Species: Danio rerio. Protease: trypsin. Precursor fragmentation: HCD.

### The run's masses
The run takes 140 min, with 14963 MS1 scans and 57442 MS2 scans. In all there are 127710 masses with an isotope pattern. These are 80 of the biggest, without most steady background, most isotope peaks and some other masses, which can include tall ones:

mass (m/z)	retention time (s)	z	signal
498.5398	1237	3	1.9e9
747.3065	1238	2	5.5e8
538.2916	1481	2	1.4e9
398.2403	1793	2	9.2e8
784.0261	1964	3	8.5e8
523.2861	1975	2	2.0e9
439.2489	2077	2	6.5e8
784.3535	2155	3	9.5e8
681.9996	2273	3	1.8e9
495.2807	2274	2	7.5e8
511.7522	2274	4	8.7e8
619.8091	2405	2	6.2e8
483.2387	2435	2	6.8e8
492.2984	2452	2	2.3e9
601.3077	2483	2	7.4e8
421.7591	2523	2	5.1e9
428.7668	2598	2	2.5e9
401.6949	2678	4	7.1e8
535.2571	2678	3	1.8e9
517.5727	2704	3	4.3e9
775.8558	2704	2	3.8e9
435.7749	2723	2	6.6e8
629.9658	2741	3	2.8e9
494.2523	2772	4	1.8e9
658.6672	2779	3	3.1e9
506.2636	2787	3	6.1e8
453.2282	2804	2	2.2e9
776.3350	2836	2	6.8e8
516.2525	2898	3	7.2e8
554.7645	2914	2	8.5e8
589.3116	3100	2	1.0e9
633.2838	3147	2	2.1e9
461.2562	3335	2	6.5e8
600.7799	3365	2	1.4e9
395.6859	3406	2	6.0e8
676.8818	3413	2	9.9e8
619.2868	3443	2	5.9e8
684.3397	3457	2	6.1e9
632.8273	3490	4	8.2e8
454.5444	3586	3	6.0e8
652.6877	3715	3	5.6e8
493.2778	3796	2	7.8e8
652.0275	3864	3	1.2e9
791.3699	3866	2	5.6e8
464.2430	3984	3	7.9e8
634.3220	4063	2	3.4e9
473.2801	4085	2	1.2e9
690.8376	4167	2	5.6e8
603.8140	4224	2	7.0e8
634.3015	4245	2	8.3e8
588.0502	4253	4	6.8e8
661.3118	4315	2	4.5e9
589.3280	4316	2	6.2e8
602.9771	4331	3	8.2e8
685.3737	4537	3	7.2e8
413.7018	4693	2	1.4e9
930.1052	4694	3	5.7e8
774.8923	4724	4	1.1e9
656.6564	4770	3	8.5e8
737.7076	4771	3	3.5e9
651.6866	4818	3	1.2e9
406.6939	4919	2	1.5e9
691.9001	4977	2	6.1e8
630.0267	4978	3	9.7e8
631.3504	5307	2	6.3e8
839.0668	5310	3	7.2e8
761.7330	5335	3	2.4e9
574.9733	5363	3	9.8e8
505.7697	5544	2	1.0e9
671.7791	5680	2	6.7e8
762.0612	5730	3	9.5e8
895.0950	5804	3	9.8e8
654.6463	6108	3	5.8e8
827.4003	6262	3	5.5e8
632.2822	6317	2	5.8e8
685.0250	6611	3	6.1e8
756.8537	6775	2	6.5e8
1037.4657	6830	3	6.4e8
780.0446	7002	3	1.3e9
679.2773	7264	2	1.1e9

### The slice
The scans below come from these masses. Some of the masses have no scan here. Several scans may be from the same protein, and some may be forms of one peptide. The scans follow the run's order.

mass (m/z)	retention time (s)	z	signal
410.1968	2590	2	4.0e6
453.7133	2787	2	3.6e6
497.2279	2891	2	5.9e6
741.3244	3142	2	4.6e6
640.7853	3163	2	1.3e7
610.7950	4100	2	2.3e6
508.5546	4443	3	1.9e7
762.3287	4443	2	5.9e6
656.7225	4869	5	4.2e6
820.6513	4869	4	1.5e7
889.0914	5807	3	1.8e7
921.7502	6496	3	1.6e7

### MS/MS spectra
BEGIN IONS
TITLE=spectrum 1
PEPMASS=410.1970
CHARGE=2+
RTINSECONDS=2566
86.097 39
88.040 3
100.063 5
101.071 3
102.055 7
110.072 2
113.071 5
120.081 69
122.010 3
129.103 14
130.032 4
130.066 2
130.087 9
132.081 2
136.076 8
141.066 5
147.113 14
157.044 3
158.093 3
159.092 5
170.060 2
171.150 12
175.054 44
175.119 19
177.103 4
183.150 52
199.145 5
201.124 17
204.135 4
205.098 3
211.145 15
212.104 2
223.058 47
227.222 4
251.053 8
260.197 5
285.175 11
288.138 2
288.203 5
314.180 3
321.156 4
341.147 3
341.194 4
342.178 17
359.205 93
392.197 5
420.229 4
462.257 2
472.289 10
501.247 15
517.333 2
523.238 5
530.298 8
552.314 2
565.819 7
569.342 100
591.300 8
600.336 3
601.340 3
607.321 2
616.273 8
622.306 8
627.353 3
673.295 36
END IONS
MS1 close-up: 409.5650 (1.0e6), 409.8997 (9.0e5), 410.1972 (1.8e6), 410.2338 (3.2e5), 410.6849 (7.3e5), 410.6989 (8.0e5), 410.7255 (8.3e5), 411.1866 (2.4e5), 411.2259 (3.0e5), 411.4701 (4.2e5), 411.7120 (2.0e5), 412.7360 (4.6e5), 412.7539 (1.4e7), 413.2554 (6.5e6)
Proposed peptide: TC[+45.9877]PIPSR - leaning
Peak assignments:
y1 175.119
y3 359.205
y4 472.289
y5 569.342
y5²⁺ 285.175
b2 251.053
y1-NH3 158.093
y3-H2O 341.194
y3-NH3 342.178
y5-NH3 552.314
a2 223.058
int PI-CO 183.150
int PI 211.145
imm L/I 86.097

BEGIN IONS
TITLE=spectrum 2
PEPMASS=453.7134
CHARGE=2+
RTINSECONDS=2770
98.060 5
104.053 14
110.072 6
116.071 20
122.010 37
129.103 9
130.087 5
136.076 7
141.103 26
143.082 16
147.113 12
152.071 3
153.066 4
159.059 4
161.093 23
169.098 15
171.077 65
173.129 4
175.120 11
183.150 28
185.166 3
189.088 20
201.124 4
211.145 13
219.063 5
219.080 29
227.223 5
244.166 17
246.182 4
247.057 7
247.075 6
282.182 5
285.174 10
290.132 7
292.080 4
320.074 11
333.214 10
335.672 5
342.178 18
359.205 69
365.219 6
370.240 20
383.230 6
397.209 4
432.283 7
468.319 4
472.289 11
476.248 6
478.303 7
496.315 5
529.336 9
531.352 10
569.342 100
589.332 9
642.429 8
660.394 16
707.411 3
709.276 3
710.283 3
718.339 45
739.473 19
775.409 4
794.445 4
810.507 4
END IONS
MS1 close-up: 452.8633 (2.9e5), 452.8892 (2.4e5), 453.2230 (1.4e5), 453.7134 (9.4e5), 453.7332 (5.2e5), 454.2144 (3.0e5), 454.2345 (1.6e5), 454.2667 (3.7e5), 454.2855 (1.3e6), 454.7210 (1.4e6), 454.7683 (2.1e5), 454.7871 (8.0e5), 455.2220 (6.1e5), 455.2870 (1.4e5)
Proposed peptide: STC[+45.9877]PIPSR - fairly confident
Peak assignments:
y1 175.120
y3 359.205
y4 472.289
y5 569.342
y5²⁺ 285.174
y6 718.339
b2 189.088
y3-NH3 342.178
b2-H2O 171.077
b3-H2O 320.074
a2 161.093
int PI-CO 183.150
int PI 211.145
int C[+45.9877]P-CO 219.063
int C[+45.9877]P 247.057

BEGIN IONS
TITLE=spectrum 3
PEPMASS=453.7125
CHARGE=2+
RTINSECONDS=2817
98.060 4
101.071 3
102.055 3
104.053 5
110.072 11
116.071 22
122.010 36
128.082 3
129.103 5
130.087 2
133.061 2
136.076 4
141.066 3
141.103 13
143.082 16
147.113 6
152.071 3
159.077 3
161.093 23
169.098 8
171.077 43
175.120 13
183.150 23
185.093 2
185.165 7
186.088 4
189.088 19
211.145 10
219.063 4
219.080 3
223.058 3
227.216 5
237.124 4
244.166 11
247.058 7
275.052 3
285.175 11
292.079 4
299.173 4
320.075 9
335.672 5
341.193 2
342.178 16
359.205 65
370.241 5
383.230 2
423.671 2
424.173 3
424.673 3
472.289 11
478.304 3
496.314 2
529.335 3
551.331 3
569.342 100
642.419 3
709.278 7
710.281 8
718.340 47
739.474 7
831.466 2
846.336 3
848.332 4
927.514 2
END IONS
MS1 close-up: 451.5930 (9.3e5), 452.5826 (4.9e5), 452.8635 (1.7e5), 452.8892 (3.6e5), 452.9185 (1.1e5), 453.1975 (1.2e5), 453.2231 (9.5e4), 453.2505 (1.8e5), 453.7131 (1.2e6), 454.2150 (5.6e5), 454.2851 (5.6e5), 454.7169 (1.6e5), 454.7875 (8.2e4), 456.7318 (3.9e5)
Same precursor as scan 2. The peaks in common include that scan's b2, y1, y3, y4, y5, y5²⁺ and y6.
Proposed peptide: STC[+45.9877]PIPSR - fairly confident
Peak assignments:
y1 175.120
y3 359.205
y4 472.289
y5 569.342
y5²⁺ 285.175
y6 718.340
b2 189.088
y3-H2O 341.193
y3-NH3 342.178
y5-H2O 551.331
b2-H2O 171.077
b3-H2O 320.075
a2 161.093
int PI-CO 183.150
int PS 185.093
int PI 211.145
int C[+45.9877]P-CO 219.063
int C[+45.9877]P 247.058

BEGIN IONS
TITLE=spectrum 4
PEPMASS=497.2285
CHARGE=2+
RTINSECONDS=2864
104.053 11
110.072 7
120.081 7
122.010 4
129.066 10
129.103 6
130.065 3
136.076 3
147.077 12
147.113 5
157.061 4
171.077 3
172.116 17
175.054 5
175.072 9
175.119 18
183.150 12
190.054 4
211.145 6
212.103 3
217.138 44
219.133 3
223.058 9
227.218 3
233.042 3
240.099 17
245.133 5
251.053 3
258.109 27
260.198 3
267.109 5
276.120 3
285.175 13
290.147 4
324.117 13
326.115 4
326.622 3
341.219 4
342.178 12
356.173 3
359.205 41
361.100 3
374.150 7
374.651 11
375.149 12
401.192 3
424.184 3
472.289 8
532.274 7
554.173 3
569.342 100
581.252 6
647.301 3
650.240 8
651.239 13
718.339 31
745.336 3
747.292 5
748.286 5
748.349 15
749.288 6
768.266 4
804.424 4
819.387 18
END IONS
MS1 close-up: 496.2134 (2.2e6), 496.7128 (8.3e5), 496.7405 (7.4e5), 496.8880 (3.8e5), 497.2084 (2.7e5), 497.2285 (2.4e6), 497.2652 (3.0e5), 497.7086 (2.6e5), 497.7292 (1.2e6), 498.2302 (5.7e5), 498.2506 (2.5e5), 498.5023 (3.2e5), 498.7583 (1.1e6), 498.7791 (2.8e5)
Compared with scan 2, the neutral mass is about 87.03 Da heavier. Recurring here: that scan's y1, y3, y4, y5, y5²⁺ and y6. Moved by the same mass: that scan's b2 to 276.120 (b3 here).
Proposed peptide: SSTC[+45.9877]PIPSR - fairly confident
Peak assignments:
y1 175.119
y3 359.205
y4 472.289
y5 569.342
y5²⁺ 285.175
y6 718.339
y7 819.387
b2 175.072
b3 276.120
y3-NH3 342.178
y7-H2O²⁺ 401.192
b2-H2O 157.061
b3-H2O 258.109
a2 147.077
int PI-CO 183.150
int PI 211.145
int TC[+45.9877]-CO 223.058
int TC[+45.9877]-H2O 233.042
int TC[+45.9877] 251.053

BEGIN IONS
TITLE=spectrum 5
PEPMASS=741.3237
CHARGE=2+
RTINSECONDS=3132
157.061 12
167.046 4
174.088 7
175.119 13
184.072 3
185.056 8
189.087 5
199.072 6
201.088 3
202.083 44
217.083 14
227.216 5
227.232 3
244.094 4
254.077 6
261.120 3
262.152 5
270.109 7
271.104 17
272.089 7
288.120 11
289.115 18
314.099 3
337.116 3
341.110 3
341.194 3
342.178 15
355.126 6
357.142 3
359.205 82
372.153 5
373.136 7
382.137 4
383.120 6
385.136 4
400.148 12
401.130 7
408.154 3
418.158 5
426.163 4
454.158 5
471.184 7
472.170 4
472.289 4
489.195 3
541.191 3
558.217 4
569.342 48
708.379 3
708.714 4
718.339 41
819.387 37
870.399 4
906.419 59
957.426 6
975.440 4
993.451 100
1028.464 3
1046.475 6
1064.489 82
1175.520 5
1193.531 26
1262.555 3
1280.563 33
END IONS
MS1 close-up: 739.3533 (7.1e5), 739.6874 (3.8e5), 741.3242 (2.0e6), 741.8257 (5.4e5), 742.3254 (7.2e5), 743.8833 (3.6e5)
Relative to scan 4, the neutral mass is about 488.19 Da heavier. The peaks in common include scan 4's y1, y3, y4, y5, y6 and y7.
Proposed peptide: SNSEASSTC[+45.9877]PIPSR - fairly confident
Peak assignments:
y1 175.119
y2 262.152
y3 359.205
y4 472.289
y5 569.342
y6 718.339
y7 819.387
y8 906.419
y9 993.451
y10 1064.489
y11 1193.531
y12 1280.563
b2 202.083
b3 289.115
b4 418.158
b5 489.195
y3-H2O 341.194
y3-NH3 342.178
y9-H2O 975.440
y10-H2O 1046.475
y11-H2O 1175.520
y12-H2O 1262.555
b2-H2O 184.072
b2-NH3 185.056
b3-H2O 271.104
b3-NH3 272.089
b4-H2O 400.148
b4-NH3 401.130
b5-H2O 471.184
b5-NH3 472.170
b6-H2O 558.217
a2 174.088
a3 261.120
int ST 189.087
int SE-H2O 199.072
int EA 201.088
int SE 217.083
int SEA-H2O 270.109
int SEA 288.120

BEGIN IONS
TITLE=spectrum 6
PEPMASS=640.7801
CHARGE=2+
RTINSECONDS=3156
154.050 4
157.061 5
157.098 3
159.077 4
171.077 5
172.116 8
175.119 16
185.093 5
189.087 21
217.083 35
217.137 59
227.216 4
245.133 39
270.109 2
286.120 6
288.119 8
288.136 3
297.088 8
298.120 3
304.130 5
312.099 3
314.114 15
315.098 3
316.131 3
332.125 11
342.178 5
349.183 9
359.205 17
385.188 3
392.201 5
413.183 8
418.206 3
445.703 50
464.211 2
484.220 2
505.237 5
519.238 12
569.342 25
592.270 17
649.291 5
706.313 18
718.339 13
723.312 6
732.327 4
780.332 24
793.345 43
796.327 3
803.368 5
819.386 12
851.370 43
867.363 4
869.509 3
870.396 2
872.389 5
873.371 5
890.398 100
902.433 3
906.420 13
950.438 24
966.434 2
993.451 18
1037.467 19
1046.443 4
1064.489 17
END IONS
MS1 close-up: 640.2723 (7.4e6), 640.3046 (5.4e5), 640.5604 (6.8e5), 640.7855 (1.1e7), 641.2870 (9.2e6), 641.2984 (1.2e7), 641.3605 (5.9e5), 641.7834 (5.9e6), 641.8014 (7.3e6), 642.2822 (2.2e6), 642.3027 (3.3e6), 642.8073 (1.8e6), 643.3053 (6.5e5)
Compared with scan 5, this peptide measures about 201.09 Da lighter. Shared peaks include that scan's y1, y3, y5, y6, y7, y8, y9 and y10.
Proposed peptide: SEASSTC[+45.9877]PIPSR - fairly confident
Peak assignments:
y1 175.119
y3 359.205
y5 569.342
y6 718.339
y7 819.386
y8 906.420
y9 993.451
y10 1064.489
b2 217.083
b3 288.119
y3-NH3 342.178
b3-H2O 270.109
a2 189.087

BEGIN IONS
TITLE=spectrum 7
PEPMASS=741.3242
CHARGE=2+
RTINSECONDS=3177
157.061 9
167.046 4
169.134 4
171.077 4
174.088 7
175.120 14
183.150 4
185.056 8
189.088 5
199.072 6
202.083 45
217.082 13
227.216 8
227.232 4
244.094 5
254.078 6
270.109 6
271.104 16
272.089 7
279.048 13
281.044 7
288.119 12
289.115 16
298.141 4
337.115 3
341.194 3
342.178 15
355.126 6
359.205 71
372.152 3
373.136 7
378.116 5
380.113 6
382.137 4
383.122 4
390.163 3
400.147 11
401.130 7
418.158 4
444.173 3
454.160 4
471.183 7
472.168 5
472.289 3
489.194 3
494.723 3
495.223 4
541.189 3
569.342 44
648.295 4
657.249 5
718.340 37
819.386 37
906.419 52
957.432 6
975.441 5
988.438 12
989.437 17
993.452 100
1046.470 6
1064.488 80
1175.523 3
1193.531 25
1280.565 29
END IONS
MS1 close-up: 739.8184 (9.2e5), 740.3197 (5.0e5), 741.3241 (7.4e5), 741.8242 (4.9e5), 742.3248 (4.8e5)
The same precursor as scan 5. Recurring here: scan 5's y5, y6, y7, y8, y9, y10, y11 and y12.
Proposed peptide: SNSEASSTC[+45.9877]PIPSR - fairly confident
Peak assignments:
y1 175.120
y3 359.205
y4 472.289
y5 569.342
y6 718.340
y7 819.386
y8 906.419
y9 993.452
y10 1064.488
y11 1193.531
y12 1280.565
b2 202.083
b3 289.115
b4 418.158
b5 489.194
y3-H2O 341.194
y3-NH3 342.178
y9-H2O 975.441
y10-H2O 1046.470
y11-H2O 1175.523
b2-NH3 185.056
b3-H2O 271.104
b3-NH3 272.089
b4-H2O 400.147
b4-NH3 401.130
b5-H2O 471.183
b5-NH3 472.168
a2 174.088
a4 390.163
int ST-H2O 171.077
int ST 189.088
int SE-H2O 199.072
int SE 217.082
int SEA-H2O 270.109
int SEA 288.119

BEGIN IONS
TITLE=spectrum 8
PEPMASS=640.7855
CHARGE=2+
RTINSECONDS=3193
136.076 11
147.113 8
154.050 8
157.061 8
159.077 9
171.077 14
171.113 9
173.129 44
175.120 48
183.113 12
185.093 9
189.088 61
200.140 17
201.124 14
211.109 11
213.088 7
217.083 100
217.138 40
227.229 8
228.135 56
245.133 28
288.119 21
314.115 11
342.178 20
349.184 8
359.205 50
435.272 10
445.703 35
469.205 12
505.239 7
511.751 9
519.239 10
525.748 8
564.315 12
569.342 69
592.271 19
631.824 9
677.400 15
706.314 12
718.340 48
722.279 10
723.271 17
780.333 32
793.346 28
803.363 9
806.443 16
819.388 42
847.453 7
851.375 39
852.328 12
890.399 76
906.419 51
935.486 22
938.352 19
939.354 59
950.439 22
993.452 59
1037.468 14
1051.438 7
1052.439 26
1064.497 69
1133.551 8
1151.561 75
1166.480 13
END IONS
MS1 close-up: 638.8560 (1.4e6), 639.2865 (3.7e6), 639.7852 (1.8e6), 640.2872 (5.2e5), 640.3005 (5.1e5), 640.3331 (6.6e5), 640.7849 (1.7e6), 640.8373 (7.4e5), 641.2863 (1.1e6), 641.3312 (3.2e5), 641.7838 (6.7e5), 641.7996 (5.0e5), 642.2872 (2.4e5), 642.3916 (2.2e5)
The same precursor as scan 6. Recurring here: that scan's y1, y3, y5, y6, y7, y8, y9 and y10.
Proposed peptide: SEASSTC[+45.9877]PIPSR - fairly confident
Peak assignments:
y1 175.120
y3 359.205
y5 569.342
y6 718.340
y7 819.388
y8 906.419
y9 993.452
y10 1064.497
b2 217.083
b3 288.119
y3-NH3 342.178
a2 189.088

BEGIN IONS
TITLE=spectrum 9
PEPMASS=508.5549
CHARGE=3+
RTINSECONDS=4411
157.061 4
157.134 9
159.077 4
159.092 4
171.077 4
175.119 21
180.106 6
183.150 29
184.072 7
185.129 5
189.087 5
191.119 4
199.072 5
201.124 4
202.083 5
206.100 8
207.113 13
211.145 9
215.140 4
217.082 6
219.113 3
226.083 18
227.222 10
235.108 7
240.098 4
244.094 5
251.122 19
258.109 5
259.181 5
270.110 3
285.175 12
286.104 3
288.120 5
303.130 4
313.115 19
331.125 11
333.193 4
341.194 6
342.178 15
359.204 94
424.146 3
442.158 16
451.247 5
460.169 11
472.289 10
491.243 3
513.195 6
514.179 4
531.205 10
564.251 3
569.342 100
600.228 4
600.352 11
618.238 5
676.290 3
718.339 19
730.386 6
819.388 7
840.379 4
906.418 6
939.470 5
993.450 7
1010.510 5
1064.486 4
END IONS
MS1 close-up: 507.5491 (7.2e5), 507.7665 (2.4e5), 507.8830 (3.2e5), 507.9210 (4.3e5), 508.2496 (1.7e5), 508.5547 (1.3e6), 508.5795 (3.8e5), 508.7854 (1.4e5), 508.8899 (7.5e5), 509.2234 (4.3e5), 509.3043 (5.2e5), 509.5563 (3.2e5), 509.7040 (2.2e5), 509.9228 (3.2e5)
Against scan 7, the neutral mass is about 42.01 Da heavier. The peaks in common include that scan's y3, y4, y5, y6, y7, y8, y9 and y10. Shifted by that mass: that scan's b2 to 244.094, b3 to 331.125, b4 to 460.169, b5 to 531.205.
Proposed peptide: [+42.0106]-SNSEASSTC[+45.9877]PIPSR - fairly confident
Peak assignments:
y1 175.119
y3 359.204
y3²⁺ 180.106
y4 472.289
y5 569.342
y5²⁺ 285.175
y6 718.339
y7 819.388
y8 906.418
y9 993.450
y10 1064.486
b2 244.094
b3 331.125
b4 460.169
b5 531.205
b6 618.238
y3-H2O 341.194
y3-NH3 342.178
b2-H2O 226.083
b3-H2O 313.115
b4-H2O 442.158
b5-H2O 513.195
b5-NH3 514.179
b6-H2O 600.228
a3 303.130
int AS 159.077
int ST-H2O 171.077
int PI-CO 183.150
int NS-H2O 184.072
int ST 189.087
int SE-H2O 199.072
int NS 202.083
int PI 211.145
int SE 217.082
int SEA-H2O 270.110
int SEA 288.120

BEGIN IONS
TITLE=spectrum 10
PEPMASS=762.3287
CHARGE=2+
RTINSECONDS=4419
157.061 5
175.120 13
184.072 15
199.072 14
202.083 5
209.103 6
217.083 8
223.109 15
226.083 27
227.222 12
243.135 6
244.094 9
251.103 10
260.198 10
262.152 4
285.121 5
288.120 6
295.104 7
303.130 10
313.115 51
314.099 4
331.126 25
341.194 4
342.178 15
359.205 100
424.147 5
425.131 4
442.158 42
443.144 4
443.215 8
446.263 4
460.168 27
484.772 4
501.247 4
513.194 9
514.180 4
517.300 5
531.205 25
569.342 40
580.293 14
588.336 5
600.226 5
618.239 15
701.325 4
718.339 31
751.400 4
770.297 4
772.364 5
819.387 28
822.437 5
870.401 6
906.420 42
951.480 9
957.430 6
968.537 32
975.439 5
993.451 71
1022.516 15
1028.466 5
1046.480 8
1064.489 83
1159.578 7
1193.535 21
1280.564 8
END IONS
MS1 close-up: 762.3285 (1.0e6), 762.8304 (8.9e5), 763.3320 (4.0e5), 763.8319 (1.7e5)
Same neutral mass as scan 9, at another charge and at about the same time. Recurring here: that scan's y1, y3, y5, y6, y7, y8, y9 and y10.
Proposed peptide: [+42.0106]-SNSEASSTC[+45.9877]PIPSR - fairly confident
Peak assignments:
y1 175.120
y2 262.152
y3 359.205
y5 569.342
y6 718.339
y7 819.387
y8 906.420
y9 993.451
y10 1064.489
y11 1193.535
y12 1280.564
b2 244.094
b3 331.126
b4 460.168
b5 531.205
b6 618.239
y3-H2O 341.194
y3-NH3 342.178
y9-H2O 975.439
y10-H2O 1046.480
b2-H2O 226.083
b3-H2O 313.115
b3-NH3 314.099
b4-H2O 442.158
b4-NH3 443.144
b5-H2O 513.194
b5-NH3 514.180
b6-H2O 600.226
a3 303.130
int NS-H2O 184.072
int SE-H2O 199.072
int NS 202.083
int SE 217.083
int SEA 288.120

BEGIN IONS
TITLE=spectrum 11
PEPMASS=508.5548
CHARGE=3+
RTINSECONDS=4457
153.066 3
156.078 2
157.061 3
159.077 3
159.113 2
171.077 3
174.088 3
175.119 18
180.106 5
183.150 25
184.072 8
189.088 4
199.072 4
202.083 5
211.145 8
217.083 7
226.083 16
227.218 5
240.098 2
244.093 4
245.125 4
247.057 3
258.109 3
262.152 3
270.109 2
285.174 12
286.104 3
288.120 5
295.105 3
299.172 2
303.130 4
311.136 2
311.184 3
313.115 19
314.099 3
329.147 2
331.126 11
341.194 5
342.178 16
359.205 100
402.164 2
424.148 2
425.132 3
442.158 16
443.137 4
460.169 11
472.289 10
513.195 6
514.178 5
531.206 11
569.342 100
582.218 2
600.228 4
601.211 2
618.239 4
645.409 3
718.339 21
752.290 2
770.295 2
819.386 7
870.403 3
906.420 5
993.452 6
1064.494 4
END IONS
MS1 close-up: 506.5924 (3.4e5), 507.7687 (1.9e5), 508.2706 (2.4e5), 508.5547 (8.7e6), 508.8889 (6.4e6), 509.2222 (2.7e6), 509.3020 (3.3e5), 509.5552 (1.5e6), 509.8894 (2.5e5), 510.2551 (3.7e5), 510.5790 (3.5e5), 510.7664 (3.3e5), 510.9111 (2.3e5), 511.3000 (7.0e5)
Same neutral mass as scan 10, in a different charge state. Recurring here: scan 10's y2, y3, y5, y6, y7, y8, y9 and y10.
Proposed peptide: [+42.0106]-SNSEASSTC[+45.9877]PIPSR - fairly confident
Peak assignments:
y1 175.119
y2 262.152
y3 359.205
y3²⁺ 180.106
y4 472.289
y5 569.342
y5²⁺ 285.174
y6 718.339
y7 819.386
y8 906.420
y9 993.452
y10 1064.494
b2 244.093
b3 331.126
b4 460.169
b5 531.206
b6 618.239
y2-NH3 245.125
y3-H2O 341.194
y3-NH3 342.178
b2-H2O 226.083
b3-H2O 313.115
b3-NH3 314.099
b4-H2O 442.158
b5-H2O 513.195
b5-NH3 514.178
b6-H2O 600.228
b6-NH3 601.211
a3 303.130
int AS 159.077
int ST-H2O 171.077
int NS-CO 174.088
int PI-CO 183.150
int NS-H2O 184.072
int ST 189.088
int SE-H2O 199.072
int NS 202.083
int PI 211.145
int SE 217.083
int C[+45.9877]P 247.057
int SEA-H2O 270.109
int SEA 288.120
int NSEA 402.164

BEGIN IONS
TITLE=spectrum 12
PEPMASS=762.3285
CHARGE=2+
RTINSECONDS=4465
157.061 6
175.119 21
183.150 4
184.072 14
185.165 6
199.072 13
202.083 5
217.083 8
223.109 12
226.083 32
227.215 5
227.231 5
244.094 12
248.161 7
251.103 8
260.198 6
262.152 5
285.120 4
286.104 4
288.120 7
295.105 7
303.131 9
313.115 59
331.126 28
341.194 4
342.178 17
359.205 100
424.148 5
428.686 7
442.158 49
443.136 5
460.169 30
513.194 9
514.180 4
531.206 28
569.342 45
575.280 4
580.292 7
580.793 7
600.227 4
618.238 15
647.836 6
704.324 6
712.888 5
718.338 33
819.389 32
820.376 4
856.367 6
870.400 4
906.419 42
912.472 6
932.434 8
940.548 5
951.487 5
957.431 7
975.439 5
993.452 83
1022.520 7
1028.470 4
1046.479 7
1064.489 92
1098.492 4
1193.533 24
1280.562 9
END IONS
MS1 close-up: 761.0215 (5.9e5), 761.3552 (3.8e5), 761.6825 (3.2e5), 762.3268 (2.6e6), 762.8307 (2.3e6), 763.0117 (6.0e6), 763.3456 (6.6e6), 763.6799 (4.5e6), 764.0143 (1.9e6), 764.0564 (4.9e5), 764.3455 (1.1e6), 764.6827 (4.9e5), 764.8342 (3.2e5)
The same neutral mass as scan 11, at another charge and at about the same time. Recurring here: that scan's y2, y3, y5, y6, y7, y8, y9 and y10.
Proposed peptide: [+42.0106]-SNSEASSTC[+45.9877]PIPSR - fairly confident
Peak assignments:
y1 175.119
y2 262.152
y3 359.205
y5 569.342
y6 718.338
y7 819.389
y8 906.419
y9 993.452
y10 1064.489
y11 1193.533
y12 1280.562
b2 244.094
b3 331.126
b4 460.169
b5 531.206
b6 618.238
y3-H2O 341.194
y3-NH3 342.178
y9-H2O 975.439
y10-H2O 1046.479
b2-H2O 226.083
b3-H2O 313.115
b4-H2O 442.158
b5-H2O 513.194
b5-NH3 514.180
b6-H2O 600.227
a3 303.131
int NS-H2O 184.072
int SE-H2O 199.072
int NS 202.083
int SE 217.083
int SEA 288.120
Probably mixed in: M[+15.9949]QSHIQDLEEQLDEEEAAR, 3+, precursor 763.01. Ions: y5 575.280, y6 704.324, b7 856.367, y8 932.434, b9 1098.492

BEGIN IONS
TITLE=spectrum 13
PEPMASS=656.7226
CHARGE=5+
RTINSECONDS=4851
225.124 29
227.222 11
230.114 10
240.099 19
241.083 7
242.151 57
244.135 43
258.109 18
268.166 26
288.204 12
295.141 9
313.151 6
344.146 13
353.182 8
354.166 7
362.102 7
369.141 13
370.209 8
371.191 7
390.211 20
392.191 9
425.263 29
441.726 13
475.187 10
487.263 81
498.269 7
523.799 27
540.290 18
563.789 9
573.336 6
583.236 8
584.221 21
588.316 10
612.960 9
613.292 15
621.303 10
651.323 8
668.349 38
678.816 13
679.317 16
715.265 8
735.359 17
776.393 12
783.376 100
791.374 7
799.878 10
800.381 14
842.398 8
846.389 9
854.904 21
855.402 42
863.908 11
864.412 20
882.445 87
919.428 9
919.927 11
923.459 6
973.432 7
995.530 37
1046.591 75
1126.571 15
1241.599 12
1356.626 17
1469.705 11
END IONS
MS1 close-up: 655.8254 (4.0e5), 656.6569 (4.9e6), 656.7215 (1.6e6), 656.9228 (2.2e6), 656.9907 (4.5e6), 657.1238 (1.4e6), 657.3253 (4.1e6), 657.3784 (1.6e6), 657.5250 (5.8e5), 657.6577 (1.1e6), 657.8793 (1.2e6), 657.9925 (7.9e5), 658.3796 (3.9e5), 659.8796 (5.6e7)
Proposed peptide: SIHEKSWSPLPDSYSQTPGGTVFSTTPGGTR picked at isotope +2 - tentative
Peak assignments:
y4 390.211
y5 487.263
y5²⁺ 244.135
y6 588.316
y8 776.393
y9 923.459

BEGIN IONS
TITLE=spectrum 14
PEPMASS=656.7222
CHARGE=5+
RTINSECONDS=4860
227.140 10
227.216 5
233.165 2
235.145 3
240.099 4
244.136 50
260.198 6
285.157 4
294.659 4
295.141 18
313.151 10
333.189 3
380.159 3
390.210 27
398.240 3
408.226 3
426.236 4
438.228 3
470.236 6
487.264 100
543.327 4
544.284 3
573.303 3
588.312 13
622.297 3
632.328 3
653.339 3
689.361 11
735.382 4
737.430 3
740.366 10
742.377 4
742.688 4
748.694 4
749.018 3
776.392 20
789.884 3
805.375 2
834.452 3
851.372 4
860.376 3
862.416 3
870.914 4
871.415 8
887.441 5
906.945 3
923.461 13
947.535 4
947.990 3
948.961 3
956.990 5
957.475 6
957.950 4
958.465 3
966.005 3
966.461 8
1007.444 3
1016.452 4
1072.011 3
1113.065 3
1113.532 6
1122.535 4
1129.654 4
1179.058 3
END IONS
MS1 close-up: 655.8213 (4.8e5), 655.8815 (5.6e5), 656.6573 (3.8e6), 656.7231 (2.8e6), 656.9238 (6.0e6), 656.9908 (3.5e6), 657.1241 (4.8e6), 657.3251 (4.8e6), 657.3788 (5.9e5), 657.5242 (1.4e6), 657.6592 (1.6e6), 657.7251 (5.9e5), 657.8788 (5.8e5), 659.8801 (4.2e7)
Proposed peptide: SIHEKSWSPLPDSYSQTPGGTVFSTTPGGTR picked at isotope +2 - fairly confident
Peak assignments:
y3 333.189
y4 390.210
y5 487.264
y5²⁺ 244.136
y6 588.312
y6²⁺ 294.659
y7 689.361
y8 776.392
y9 923.461
y22²⁺ 1113.532
y5-NH3 470.236
int TPGG 313.151

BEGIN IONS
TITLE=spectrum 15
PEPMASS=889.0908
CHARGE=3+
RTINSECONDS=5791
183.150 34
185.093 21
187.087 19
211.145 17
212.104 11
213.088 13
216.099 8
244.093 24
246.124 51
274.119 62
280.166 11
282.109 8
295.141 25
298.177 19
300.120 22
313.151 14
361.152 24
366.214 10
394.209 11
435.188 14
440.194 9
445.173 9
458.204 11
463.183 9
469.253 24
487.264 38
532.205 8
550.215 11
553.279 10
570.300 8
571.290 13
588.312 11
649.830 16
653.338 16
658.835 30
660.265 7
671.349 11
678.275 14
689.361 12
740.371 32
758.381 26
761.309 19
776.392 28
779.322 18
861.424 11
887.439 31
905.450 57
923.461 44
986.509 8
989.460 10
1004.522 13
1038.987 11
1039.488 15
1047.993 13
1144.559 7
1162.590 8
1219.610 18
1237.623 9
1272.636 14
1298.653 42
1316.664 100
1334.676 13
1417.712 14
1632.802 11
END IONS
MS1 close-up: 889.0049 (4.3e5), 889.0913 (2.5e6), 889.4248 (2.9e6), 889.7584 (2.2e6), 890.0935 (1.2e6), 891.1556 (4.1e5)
Proposed peptide: not identified

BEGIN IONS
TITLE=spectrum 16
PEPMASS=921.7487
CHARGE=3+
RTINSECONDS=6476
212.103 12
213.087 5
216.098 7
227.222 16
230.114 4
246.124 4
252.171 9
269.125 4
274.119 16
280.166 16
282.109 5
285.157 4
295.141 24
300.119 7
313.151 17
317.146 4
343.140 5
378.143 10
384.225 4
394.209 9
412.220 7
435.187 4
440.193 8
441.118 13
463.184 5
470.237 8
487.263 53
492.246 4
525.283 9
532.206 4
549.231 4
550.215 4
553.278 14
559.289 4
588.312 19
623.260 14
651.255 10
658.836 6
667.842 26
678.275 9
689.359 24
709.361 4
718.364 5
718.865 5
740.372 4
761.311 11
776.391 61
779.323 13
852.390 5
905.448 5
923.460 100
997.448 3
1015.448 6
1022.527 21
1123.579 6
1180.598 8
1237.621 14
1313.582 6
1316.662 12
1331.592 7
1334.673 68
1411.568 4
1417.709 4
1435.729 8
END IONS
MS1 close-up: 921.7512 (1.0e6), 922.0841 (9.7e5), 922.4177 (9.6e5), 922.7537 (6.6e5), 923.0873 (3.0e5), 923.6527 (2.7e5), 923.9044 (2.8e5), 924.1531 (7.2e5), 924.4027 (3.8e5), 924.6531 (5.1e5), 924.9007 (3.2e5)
Proposed peptide: SWS[+79.9663]PLPDSYSQTPGGTVFSTTPGGTR - confident
Peak assignments:
y5 487.263
y6 588.312
y7 689.359
y8 776.391
y9 923.460
y10 1022.527
y11 1123.579
y12 1180.598
y13 1237.621
y14 1334.673
y14²⁺ 667.842
y15 1435.729
y15²⁺ 718.364
b2 274.119
b3 441.118
b5 651.255
y5-NH3 470.237
y9-H2O 905.448
y14-H2O 1316.662
y14-H2O²⁺ 658.836
y15-H2O 1417.709
y15-H2O²⁺ 709.361
b3-H3PO4 343.140
b4-H3PO4 440.193
b5-H3PO4 553.278
b8-H3PO4 852.390
b9-H3PO4 1015.448
b12-H3PO4 1331.592
b12-H2O 1411.568
a2 246.124
a5 623.260
int PGG 212.103
int PD 213.087
int SQ 216.098
int QT 230.114
int PDS-H2O 282.109
int PDS 300.119
int TPGG 313.151
int SQT 317.146
int S[+79.9663]PL 378.143
int PGGTV 412.220
int PDSY 463.184
int PDSYS 550.215
int PGGTVF 559.289
int PDSYSQ 678.275
y15²⁺ M+1 718.865

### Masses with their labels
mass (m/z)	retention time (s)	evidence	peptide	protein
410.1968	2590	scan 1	TC[+45.9877]PIPSR (uncertain)	eif4ebp3, if the peptide is right
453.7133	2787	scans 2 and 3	STC[+45.9877]PIPSR	eif4ebp3
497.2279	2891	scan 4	SSTC[+45.9877]PIPSR	eif4ebp3
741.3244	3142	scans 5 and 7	SNSEASSTC[+45.9877]PIPSR	eif4ebp3
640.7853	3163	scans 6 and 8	SEASSTC[+45.9877]PIPSR	eif4ebp3
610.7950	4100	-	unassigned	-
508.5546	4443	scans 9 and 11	[+42.0106]-SNSEASSTC[+45.9877]PIPSR	eif4ebp3
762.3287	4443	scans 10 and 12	[+42.0106]-SNSEASSTC[+45.9877]PIPSR	eif4ebp3
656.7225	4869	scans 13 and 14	SIHEKSWSPLPDSYSQTPGGTVFSTTPGGTR picked at isotope +2	eif4ebp3
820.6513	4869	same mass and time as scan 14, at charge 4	SIHEKSWSPLPDSYSQTPGGTVFSTTPGGTR picked at isotope +2	eif4ebp3
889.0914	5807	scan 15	unassigned	-
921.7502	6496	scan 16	SWS[+79.9663]PLPDSYSQTPGGTVFSTTPGGTR	eif4ebp3

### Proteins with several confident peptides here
- Scans 2, 3, 4, 5, 6, 7, 8, 9, 10, 11, 12, 14 and 16: 6 peptides of Eukaryotic translation initiation factor 4E-binding protein 3 (eif4ebp3, Q5U3D2). These scans cover residues 2-46 of its 104 residues. Scans 1 and 13 may belong here too.